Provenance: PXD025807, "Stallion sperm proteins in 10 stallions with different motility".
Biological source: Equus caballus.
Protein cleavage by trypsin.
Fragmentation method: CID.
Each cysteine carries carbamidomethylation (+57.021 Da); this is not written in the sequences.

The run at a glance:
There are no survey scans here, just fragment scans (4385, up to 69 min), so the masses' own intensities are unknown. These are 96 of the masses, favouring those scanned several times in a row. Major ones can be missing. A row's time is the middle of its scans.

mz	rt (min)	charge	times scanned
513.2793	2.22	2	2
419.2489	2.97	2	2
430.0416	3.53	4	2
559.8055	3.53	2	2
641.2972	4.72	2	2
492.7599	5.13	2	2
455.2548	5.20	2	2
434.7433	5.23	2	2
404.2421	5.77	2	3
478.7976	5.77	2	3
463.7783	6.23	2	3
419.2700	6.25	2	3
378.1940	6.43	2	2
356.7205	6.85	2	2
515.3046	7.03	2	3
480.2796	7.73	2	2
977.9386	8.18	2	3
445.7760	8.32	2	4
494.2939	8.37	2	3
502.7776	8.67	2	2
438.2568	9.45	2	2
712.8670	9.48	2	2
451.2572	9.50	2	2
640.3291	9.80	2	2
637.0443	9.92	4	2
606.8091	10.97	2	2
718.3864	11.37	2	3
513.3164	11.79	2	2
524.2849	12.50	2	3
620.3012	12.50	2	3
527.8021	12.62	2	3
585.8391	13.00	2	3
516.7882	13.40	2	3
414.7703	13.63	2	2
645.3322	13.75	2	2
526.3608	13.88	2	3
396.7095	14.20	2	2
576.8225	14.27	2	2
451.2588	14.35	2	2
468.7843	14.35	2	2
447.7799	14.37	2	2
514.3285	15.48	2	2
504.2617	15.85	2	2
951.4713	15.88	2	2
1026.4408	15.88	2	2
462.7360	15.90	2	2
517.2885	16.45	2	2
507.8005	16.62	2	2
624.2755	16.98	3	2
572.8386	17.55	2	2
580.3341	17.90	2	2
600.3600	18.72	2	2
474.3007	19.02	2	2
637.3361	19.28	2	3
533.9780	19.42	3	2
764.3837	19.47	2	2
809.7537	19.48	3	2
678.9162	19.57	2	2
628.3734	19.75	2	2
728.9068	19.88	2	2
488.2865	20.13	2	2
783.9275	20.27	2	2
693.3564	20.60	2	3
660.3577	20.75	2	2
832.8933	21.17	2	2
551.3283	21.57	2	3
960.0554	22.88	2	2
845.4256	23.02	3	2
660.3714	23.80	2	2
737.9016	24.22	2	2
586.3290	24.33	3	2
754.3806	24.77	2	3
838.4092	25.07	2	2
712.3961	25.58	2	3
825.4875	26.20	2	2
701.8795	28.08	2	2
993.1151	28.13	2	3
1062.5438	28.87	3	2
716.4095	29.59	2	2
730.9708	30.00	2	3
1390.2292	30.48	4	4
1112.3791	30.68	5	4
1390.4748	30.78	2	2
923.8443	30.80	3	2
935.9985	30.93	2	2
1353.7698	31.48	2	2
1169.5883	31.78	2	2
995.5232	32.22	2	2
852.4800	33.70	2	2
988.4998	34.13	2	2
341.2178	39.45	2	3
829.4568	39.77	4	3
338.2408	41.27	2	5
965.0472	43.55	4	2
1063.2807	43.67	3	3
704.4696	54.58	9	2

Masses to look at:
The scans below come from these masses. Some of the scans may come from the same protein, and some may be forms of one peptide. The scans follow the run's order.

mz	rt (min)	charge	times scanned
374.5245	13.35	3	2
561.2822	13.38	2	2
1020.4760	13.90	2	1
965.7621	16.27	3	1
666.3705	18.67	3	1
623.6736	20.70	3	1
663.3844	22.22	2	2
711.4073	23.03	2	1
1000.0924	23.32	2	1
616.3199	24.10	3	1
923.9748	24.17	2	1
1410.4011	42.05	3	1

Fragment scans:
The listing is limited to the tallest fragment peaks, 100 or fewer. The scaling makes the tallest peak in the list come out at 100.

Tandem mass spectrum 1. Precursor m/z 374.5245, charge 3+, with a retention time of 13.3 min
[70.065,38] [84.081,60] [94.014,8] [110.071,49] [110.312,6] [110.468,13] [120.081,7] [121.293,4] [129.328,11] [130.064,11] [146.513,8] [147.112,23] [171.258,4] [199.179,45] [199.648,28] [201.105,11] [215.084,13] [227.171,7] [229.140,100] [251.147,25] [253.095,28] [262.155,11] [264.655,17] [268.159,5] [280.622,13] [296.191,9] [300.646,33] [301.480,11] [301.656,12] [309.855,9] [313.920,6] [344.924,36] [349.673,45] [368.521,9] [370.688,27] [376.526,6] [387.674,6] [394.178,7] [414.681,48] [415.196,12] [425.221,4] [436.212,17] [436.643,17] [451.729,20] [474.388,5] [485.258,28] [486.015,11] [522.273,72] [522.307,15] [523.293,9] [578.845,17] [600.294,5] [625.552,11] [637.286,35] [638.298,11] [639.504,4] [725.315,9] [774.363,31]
Proposed peptide: HLPHDPMFK
Reliability: 0.98
Annotated peaks: P immonium (70.065); K-NH3 immonium (84.081); H immonium (110.071); F immonium (120.081); y1 (147.112); b2 (251.147); b5²⁺ (300.646); parent-H2O³⁺ (368.521); y3 (425.221); y7²⁺ (436.212); b4 (485.258); y4 (522.273); b5 (600.294); y6 (774.363)

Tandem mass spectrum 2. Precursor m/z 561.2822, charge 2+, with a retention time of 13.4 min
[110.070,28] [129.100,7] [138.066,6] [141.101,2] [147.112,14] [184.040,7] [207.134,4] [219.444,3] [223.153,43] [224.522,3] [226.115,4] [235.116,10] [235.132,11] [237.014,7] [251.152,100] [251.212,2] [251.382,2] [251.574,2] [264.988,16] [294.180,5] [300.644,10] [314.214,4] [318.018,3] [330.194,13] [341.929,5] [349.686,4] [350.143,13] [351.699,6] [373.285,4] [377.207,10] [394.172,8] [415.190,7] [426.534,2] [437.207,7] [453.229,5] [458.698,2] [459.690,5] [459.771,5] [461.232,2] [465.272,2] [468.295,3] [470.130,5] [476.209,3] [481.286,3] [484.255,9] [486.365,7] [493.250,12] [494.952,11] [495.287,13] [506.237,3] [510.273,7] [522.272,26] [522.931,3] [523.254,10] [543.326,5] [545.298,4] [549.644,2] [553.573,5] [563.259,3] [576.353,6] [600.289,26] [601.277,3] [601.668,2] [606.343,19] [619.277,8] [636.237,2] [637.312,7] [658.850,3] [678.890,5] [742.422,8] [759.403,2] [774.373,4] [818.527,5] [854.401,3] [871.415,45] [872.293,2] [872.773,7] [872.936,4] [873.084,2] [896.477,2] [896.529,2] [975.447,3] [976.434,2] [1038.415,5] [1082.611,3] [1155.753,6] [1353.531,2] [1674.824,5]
The same neutral mass as scan 1, in a different charge state and at about the same time. Recurring here: that scan's b2, b5, b5²⁺, y1, y4 and y6.
Proposed peptide: HLPHDPMFK
Reliability: 0.99
Annotated peaks: H immonium (110.070); y1 (147.112); a2 (223.153); int PH (235.116); b2 (251.152); y2 (294.180); b5²⁺ (300.644); b3-H2O (330.194); int PHD (350.143); y4 (522.272); b5 (600.289); y5 (637.312); y6 (774.373); y7-NH3 (854.401); y7 (871.415); b8 (975.447)

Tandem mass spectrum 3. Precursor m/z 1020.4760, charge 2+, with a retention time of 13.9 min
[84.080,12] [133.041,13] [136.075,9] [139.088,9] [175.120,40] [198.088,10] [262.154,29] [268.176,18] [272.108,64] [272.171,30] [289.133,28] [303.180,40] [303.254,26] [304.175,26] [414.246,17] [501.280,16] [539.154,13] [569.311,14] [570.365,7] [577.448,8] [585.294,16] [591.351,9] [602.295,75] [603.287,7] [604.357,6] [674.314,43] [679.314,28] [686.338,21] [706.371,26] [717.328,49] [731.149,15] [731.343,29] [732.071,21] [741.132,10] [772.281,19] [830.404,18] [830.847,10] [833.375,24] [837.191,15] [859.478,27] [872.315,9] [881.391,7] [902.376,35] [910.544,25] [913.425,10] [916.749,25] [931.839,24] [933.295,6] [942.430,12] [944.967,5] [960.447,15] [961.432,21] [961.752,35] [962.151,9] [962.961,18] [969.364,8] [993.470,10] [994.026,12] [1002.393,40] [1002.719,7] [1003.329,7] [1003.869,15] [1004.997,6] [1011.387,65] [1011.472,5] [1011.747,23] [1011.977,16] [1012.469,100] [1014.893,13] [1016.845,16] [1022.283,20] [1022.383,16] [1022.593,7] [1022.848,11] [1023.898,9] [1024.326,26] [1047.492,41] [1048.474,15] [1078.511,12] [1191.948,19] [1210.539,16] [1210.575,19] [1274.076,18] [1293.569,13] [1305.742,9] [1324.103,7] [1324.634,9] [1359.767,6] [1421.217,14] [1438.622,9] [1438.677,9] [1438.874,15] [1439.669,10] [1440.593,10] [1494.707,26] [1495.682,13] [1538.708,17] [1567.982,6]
Proposed peptide: DVCKVDLYSQTGQQDQR
Reliability: 0.99
Annotated peaks: K-NH3 immonium (84.080); Y immonium (136.075); y1 (175.120); y2 (303.180); b5 (602.295); y5 (674.314); b6 (717.328); y6 (731.343); b7 (830.404); y15²⁺ (913.425); y8-H2O (942.430); y8 (960.447); y16²⁺ (962.961); b8 (993.470); parent-H2O²⁺ (1011.472); parent-NH3²⁺ (1011.977); y9 (1047.492); y10 (1210.539); y12 (1438.677); y12 13C (1439.669); b13 (1494.707)

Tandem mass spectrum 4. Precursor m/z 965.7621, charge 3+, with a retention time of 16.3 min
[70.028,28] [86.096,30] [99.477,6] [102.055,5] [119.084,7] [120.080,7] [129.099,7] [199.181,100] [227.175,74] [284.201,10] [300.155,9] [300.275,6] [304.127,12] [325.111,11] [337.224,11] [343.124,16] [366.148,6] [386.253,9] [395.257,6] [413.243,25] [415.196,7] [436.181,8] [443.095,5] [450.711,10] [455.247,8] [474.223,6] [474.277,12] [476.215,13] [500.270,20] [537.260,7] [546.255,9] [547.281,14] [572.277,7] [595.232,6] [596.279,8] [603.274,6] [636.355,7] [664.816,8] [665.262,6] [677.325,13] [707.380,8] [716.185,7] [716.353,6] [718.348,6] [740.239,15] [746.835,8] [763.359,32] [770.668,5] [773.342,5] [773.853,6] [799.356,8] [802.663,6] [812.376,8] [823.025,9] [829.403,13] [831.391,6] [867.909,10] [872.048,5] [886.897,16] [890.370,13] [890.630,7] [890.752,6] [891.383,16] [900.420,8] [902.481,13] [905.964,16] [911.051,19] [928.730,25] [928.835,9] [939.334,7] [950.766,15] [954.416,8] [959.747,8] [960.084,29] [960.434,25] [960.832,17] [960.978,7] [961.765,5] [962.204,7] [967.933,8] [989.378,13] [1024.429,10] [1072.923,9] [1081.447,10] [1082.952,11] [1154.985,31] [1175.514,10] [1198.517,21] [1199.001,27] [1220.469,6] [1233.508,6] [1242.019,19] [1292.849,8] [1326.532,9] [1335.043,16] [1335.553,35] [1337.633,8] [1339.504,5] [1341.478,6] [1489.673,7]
Proposed peptide: LLGESSFNCDDISEGENKHSEPSTSR
Reliability: 0.99
Annotated peaks: L/I immonium (86.096); E immonium (102.055); F immonium (120.080); a2 (199.181); b2 (227.175); b3 (284.201); int LGE (300.155); b4 (413.243); int SSFN (436.181); y8²⁺ (450.711); b5 (500.270); y5 (547.281); y12²⁺ (664.816); b7-H2O (716.353); y7 (763.359); y15²⁺ (829.403); b8-NH3 (831.391); y16²⁺ (886.897); y24³⁺ (890.370); y8 (900.420); parent-H2O³⁺ (959.747); parent-NH3³⁺ (960.084); y18²⁺ (1024.429); y19-NH3²⁺ (1072.923); y19²⁺ (1081.447); y20²⁺ (1154.985); y21²⁺ (1198.517); b11-H2O (1220.469); y22-NH3²⁺ (1233.508); y22²⁺ (1242.019); y24-NH3²⁺ (1326.532); y24²⁺ (1335.043); y24²⁺ 13C (1335.553)

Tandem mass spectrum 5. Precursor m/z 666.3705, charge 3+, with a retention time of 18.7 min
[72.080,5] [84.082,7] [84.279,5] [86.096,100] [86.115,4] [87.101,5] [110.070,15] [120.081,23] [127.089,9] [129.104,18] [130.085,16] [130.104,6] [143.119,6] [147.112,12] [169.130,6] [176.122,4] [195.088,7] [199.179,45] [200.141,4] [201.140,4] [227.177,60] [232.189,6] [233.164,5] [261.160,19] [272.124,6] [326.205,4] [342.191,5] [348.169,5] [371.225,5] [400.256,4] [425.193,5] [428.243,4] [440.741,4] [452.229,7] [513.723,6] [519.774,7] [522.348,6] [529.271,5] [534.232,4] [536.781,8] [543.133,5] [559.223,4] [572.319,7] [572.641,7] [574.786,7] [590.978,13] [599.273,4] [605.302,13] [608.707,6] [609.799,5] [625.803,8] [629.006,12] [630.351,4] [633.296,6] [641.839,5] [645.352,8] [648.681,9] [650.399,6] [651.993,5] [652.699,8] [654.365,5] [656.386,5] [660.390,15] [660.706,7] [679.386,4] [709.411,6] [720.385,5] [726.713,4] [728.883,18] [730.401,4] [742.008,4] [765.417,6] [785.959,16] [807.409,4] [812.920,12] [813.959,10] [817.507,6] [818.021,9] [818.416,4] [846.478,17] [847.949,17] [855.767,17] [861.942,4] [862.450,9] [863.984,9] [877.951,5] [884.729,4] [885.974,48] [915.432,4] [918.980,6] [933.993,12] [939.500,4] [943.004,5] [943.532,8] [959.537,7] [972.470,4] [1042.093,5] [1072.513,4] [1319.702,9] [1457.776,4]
Proposed peptide: ILGSGIHSSSVLHGMVFKK
Reliability: 0.99
Annotated peaks: V immonium (72.080); K-NH3 immonium (84.082); L/I immonium (86.096); L/I immonium 13C (87.101); H immonium (110.070); F immonium (120.081); y1-NH3 (130.085); y1 (147.112); int HG (195.088); a2 (199.179); b2 (227.177); b4 (371.225); int HGMV (425.193); b5 (428.243); b11²⁺ (519.774); y17³⁺ (590.978); b7-H2O (660.390); parent-NH3³⁺ (660.706); y6 (709.411); y13-NH3²⁺ (720.385); y13²⁺ (728.883); b8 (765.417); y7 (846.478); b17²⁺ (861.942); b17²⁺ 13C (862.450); y17²⁺ (885.974); y18-NH3²⁺ (933.993); b10 (939.500); y8 (959.537); y12 (1319.702)

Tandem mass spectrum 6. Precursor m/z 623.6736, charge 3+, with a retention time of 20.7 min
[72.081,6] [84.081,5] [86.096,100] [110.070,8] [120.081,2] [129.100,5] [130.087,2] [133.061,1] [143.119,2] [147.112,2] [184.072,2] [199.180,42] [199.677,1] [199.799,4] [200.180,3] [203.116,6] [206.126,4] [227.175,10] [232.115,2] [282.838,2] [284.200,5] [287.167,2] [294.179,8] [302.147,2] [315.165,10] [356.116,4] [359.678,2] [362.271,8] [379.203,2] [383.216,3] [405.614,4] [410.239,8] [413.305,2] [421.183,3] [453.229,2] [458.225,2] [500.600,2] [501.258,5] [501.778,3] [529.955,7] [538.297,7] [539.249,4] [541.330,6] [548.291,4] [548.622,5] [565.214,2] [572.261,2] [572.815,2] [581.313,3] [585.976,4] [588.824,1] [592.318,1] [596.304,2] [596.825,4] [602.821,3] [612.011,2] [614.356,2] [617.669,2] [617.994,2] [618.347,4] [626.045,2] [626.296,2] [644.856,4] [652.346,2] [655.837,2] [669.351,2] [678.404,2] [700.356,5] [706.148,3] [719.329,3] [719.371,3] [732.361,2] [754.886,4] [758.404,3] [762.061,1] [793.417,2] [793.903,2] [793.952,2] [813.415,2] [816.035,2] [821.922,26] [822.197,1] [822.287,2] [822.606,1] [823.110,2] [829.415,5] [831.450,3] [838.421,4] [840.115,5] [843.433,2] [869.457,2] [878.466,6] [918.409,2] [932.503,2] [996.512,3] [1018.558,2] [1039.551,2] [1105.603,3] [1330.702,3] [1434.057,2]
Compared with scan 5, the neutral mass is about 128.09 Da lighter. Recurring here: scan 5's b2 and y1. Shifted by that mass, divided by the ion's charge: that scan's y6 to 581.313 (y5 here), y8 to 831.450 (y7 here), y17²⁺ to 821.922 (y16²⁺ here).
Proposed peptide: ILGSGIHSSSVLHGMVFK
Reliability: 0.99
Annotated peaks: V immonium (72.081); K-NH3 immonium (84.081); L/I immonium (86.096); H immonium (110.070); F immonium (120.081); y1-NH3 (130.087); y1 (147.112); a2 (199.180); b2 (227.175); b3 (284.200); y2 (294.179); int LGSG (315.165); b8²⁺ (383.216); b5-H2O (410.239); b6 (541.330); y5 (581.313); y17³⁺ (585.976); y11²⁺ (596.304); parent-H2O³⁺ (617.669); parent-NH3³⁺ (617.994); b13²⁺ (644.856); y12-H2O²⁺ (655.837); b7 (678.404); y15²⁺ (793.417); y16-NH3²⁺ (813.415); y16²⁺ (821.922); y7 (831.450); y17-H2O²⁺ (869.457); y17²⁺ (878.466)

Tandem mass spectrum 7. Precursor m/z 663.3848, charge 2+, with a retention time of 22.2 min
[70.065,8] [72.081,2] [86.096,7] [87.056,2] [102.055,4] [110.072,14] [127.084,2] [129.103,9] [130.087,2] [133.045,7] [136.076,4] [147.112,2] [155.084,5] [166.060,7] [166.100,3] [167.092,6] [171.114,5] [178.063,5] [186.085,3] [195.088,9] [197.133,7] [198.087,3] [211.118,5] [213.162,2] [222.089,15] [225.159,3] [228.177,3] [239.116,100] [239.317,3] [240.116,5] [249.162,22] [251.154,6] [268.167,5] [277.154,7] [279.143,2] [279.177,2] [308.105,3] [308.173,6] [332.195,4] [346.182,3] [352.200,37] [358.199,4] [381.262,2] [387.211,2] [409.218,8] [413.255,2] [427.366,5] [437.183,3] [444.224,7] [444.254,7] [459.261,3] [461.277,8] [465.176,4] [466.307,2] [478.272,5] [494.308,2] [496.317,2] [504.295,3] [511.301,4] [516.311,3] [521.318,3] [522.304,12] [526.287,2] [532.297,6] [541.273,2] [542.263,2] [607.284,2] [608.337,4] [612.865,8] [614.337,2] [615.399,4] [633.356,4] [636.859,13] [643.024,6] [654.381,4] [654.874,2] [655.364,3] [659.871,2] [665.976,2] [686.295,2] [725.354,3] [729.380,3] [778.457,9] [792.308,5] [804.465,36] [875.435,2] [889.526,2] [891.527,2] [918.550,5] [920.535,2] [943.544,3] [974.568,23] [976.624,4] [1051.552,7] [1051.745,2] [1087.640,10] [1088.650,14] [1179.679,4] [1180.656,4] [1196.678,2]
Proposed peptide: THLGLPVFNTVK
Reliability: 0.99
Annotated peaks: P immonium (70.065); V immonium (72.081); L/I immonium (86.096); N immonium (87.056); H immonium (110.072); y1-H2O (129.103); y1-NH3 (130.087); y1 (147.112); int LG (171.114); a2 (211.118); b2 (239.116); b2 13C (240.116); int GLP (268.167); int HLG (308.173); b3 (352.200); b4 (409.218); y4-NH3 (444.254); y4 (461.277); a5 (494.308); b5-H2O (504.295); b5 (522.304); y5 (608.337); y11²⁺ (612.865); parent-H2O²⁺ (654.381); parent-NH3²⁺ (654.874); y7 (804.465); y9 (974.568); y10 (1087.640)
Probably co-isolated: LYCIYVAIGQK, 2+, precursor 664.36. Ions: b2 (277.154); y3 (332.195); b3 (437.183); y5 (516.311); y8 (891.527)

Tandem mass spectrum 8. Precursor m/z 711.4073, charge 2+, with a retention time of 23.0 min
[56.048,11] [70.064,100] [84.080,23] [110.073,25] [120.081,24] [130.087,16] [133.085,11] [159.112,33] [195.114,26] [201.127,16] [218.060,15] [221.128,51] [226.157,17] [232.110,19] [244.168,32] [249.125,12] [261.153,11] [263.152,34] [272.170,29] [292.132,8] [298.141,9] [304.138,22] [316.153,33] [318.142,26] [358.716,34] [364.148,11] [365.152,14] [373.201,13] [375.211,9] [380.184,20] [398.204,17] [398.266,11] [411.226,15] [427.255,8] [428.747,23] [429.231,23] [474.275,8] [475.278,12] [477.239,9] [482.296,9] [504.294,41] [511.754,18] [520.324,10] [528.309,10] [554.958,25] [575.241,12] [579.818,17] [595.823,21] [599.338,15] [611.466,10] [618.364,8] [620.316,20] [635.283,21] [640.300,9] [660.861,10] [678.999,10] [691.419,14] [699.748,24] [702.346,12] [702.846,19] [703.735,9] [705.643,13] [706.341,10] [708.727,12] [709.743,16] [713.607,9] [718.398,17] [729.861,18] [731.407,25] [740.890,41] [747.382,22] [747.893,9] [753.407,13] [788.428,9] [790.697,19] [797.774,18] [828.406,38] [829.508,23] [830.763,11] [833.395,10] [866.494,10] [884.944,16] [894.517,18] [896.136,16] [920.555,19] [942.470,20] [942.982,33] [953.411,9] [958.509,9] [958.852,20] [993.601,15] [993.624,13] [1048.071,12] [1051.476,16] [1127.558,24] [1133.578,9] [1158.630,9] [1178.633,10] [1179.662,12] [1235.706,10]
Proposed peptide: VSELVALHVVMPK
Reliability: 0.90
Annotated peaks: P immonium (70.064); K-NH3 immonium (84.080); H immonium (110.073); y1-NH3 (130.087); a2 (159.112); y2-H2O (226.157); y2 (244.168); b3-H2O (298.141); b3 (316.153); y3 (375.211); b4-H2O (411.226); b4 (429.231); y4 (474.275); b5 (528.309); b6 (599.338); y11²⁺ (618.364); y8 (894.517); y9 (993.601); y11 (1235.706)

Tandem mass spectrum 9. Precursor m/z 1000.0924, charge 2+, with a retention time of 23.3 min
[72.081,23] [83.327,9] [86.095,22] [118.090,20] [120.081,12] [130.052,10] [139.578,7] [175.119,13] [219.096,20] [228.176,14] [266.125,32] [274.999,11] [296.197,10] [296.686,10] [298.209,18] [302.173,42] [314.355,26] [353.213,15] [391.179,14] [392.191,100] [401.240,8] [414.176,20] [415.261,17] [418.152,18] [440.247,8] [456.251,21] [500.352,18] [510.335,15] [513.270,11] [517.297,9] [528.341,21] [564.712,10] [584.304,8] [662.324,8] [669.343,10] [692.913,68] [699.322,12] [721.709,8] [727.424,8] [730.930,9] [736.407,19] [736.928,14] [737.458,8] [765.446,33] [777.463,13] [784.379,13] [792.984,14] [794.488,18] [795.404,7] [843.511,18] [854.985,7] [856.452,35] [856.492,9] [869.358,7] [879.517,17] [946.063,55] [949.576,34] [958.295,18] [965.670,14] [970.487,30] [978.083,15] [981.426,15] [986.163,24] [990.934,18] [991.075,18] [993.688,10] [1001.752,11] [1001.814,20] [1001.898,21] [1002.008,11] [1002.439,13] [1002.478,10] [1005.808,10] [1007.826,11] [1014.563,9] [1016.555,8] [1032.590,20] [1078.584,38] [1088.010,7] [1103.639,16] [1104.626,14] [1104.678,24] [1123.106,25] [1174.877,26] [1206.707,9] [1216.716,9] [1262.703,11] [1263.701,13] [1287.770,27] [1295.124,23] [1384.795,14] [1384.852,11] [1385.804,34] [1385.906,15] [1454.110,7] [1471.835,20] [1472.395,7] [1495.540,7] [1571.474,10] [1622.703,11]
Proposed peptide: LTVTISPALAHTGPGPVLVR
Reliability: 0.99
Annotated peaks: V immonium (72.081); L/I immonium (86.095); y1 (175.119); b3-H2O (296.197); int TVT (302.173); int VTIS (401.240); b4 (415.261); b5-H2O (510.335); b5 (528.341); y14²⁺ (692.913); y15-H2O²⁺ (727.424); y7 (737.458); b8-H2O (765.446); y8-NH3 (777.463); y8 (794.488); b10-H2O (949.576); parent-H2O²⁺ (991.075); y10 (1032.590); y11 (1103.639); b11 (1104.626); y12 (1216.716); b13 (1262.703); b13 13C (1263.701); y13 (1287.770); y14 (1384.795); y15 (1471.835)

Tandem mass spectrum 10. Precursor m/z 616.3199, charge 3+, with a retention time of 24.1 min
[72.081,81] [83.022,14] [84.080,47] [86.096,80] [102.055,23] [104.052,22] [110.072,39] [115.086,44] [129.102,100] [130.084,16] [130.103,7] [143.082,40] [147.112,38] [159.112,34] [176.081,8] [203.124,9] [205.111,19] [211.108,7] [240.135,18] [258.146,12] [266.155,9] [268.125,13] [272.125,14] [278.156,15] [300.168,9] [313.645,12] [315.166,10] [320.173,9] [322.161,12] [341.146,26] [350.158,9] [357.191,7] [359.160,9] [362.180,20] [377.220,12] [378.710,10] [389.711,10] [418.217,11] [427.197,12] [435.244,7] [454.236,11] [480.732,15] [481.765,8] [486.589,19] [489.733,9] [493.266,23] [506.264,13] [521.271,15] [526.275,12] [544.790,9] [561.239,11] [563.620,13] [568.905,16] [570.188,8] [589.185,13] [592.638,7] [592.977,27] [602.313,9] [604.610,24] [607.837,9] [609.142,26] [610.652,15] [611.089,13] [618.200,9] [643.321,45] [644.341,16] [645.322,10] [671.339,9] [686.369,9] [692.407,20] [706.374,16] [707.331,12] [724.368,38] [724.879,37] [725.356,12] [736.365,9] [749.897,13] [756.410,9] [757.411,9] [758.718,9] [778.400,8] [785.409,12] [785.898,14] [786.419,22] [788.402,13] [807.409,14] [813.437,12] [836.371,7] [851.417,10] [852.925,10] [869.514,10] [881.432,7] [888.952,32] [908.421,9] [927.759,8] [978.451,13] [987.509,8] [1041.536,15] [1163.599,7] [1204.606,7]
Proposed peptide: AAEKGYSVGDLLHEVMK
Reliability: 0.99
Annotated peaks: V immonium (72.081); K-NH3 immonium (84.080); L/I immonium (86.096); E immonium (102.055); M immonium (104.052); H immonium (110.072); a2 (115.086); y1-H2O (129.102); y1-NH3 (130.084); b2 (143.082); y1 (147.112); b3 (272.125); y2 (278.156); int EKG (315.166); y5²⁺ (322.161); y3 (377.220); y6²⁺ (378.710); y7²⁺ (435.244); b10-H2O²⁺ (480.732); b10²⁺ (489.733); y4 (506.264); y9²⁺ (521.271); y16³⁺ (592.638); parent-NH3³⁺ (610.652); y5 (643.321); b13²⁺ (671.339); b7 (707.331); y13²⁺ (724.368); y6 (756.410); b15²⁺ (785.409); y14²⁺ (788.402); y15²⁺ (852.925); b10 (978.451); y9 (1041.536); b12 (1204.606)

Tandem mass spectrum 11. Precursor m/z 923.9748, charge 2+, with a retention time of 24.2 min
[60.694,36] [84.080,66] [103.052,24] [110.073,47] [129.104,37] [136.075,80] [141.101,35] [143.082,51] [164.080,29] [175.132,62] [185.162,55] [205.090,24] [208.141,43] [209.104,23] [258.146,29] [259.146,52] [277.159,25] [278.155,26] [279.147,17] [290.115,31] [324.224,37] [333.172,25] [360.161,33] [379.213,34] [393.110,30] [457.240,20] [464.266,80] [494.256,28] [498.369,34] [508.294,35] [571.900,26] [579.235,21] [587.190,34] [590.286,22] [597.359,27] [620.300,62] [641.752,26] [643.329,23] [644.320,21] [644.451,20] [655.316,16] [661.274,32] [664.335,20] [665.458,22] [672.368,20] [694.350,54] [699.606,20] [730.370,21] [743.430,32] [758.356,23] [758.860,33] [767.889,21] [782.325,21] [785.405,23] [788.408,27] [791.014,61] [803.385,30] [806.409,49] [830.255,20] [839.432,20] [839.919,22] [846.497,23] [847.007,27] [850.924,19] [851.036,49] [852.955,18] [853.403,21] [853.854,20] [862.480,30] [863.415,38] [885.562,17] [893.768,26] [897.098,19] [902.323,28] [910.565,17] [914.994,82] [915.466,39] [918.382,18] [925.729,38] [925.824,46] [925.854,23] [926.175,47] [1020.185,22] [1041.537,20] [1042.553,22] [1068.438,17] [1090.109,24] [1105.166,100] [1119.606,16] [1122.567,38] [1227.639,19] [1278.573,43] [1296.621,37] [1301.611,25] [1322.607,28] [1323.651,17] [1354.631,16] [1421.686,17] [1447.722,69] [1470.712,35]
The same neutral mass as scan 10, in a different charge state and at about the same time. The peaks in common include that scan's b2, b15²⁺, y2, y5, y9 and y14²⁺.
Proposed peptide: AAEKGYSVGDLLHEVMK
Reliability: 0.99
Annotated peaks: K-NH3 immonium (84.080); H immonium (110.073); y1-H2O (129.104); Y immonium (136.075); b2 (143.082); y2 (278.155); b5 (457.240); b6 (620.300); y5 (643.329); b15²⁺ (785.405); y14²⁺ (788.408); b8 (806.409); b16²⁺ (850.924); b9 (863.415); parent-NH3²⁺ (915.466); y9 (1041.537); y11 (1227.639); b13-H2O (1323.651); y13 (1447.722); b14 (1470.712)

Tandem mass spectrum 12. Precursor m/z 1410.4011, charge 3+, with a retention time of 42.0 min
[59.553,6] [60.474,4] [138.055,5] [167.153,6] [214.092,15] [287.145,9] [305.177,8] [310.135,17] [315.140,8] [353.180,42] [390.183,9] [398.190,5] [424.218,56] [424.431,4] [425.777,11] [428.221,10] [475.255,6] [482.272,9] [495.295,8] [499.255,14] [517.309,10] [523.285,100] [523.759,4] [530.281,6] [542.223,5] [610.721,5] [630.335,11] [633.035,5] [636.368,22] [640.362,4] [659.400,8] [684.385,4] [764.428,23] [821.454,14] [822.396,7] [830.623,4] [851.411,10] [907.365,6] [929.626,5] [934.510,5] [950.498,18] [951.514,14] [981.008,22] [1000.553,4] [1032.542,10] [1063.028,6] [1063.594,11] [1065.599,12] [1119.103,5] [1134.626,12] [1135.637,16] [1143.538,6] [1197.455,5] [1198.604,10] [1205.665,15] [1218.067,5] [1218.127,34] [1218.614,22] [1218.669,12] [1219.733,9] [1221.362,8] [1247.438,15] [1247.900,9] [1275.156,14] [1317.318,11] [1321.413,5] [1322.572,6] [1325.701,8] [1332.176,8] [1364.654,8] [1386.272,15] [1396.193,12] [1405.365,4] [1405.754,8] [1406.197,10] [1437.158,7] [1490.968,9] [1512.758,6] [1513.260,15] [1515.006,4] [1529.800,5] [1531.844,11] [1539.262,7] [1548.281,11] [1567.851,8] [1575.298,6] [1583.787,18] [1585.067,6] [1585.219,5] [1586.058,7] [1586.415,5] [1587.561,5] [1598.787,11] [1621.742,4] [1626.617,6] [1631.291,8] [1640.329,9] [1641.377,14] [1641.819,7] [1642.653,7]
Proposed peptide: [Gln->pyro-Glu]-QLQAVLQWIAASQFNIPTLYFLGDDDGQLEKLPEVSAK
Reliability: 0.90
Annotated peaks: y3 (305.177); b3 (353.180); b4 (424.218); int PTLY (475.255); b5 (523.285); y6 (630.335); b6 (636.368); b7 (764.428); y15²⁺ (822.396); b8 (950.498); y18²⁺ (981.008); y9 (1000.553); b9 (1063.594); b10 (1134.626); b10 13C (1135.637); b11 (1205.665); y22²⁺ (1218.127); y25-H2O²⁺ (1396.193); y27²⁺ (1512.758); y27²⁺ 13C (1513.260); y28-H2O²⁺ (1539.262); y28²⁺ (1548.281); b14 (1567.851); y29-NH3²⁺ (1575.298); y29²⁺ (1583.787); y30²⁺ (1640.329)

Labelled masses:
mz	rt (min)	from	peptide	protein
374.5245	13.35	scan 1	HLPHDPMFK	Citrate synthase (F6XMS1)
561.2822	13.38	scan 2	HLPHDPMFK	Citrate synthase (F6XMS1)
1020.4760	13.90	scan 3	DVCKVDLYSQTGQQDQR	AKAP4
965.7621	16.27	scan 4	LLGESSFNCDDISEGENKHSEPSTSR	AKAP4
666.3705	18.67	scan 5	ILGSGIHSSSVLHGMVFKK	T-complex protein 1 subunit theta (K9K236)
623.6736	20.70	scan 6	ILGSGIHSSSVLHGMVFK	T-complex protein 1 subunit theta (K9K236)
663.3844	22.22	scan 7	THLGLPVFNTVK	Mitochondrial succinyl-CoA ligase (GDP-forming) subunit alpha-like protein (K9K3M7)
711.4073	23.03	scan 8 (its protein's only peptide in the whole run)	VSELVALHVVMPK	STKLD1 (rests on one peptide)
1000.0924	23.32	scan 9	LTVTISPALAHTGPGPVLVR	LIPE
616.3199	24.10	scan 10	AAEKGYSVGDLLHEVMK	AKAP4
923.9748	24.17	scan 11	AAEKGYSVGDLLHEVMK	AKAP4
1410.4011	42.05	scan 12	[Gln->pyro-Glu]-QLQAVLQWIAASQFNIPTLYFLGDDDGQLEKLPEVSAK	AKAP4

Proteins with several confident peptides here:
- Scans 3, 4, 10, 11 and 12: 4 peptides of A-kinase anchoring protein 4 (AKAP4, F6Y5Z4). These scans cover residues 14-30, 629-654 and 767-821 of its 848 residues.
- Scans 5 and 6: 2 peptides of T-complex protein 1 subunit theta (K9K236). These scans cover residues 207-225 of its 548 residues.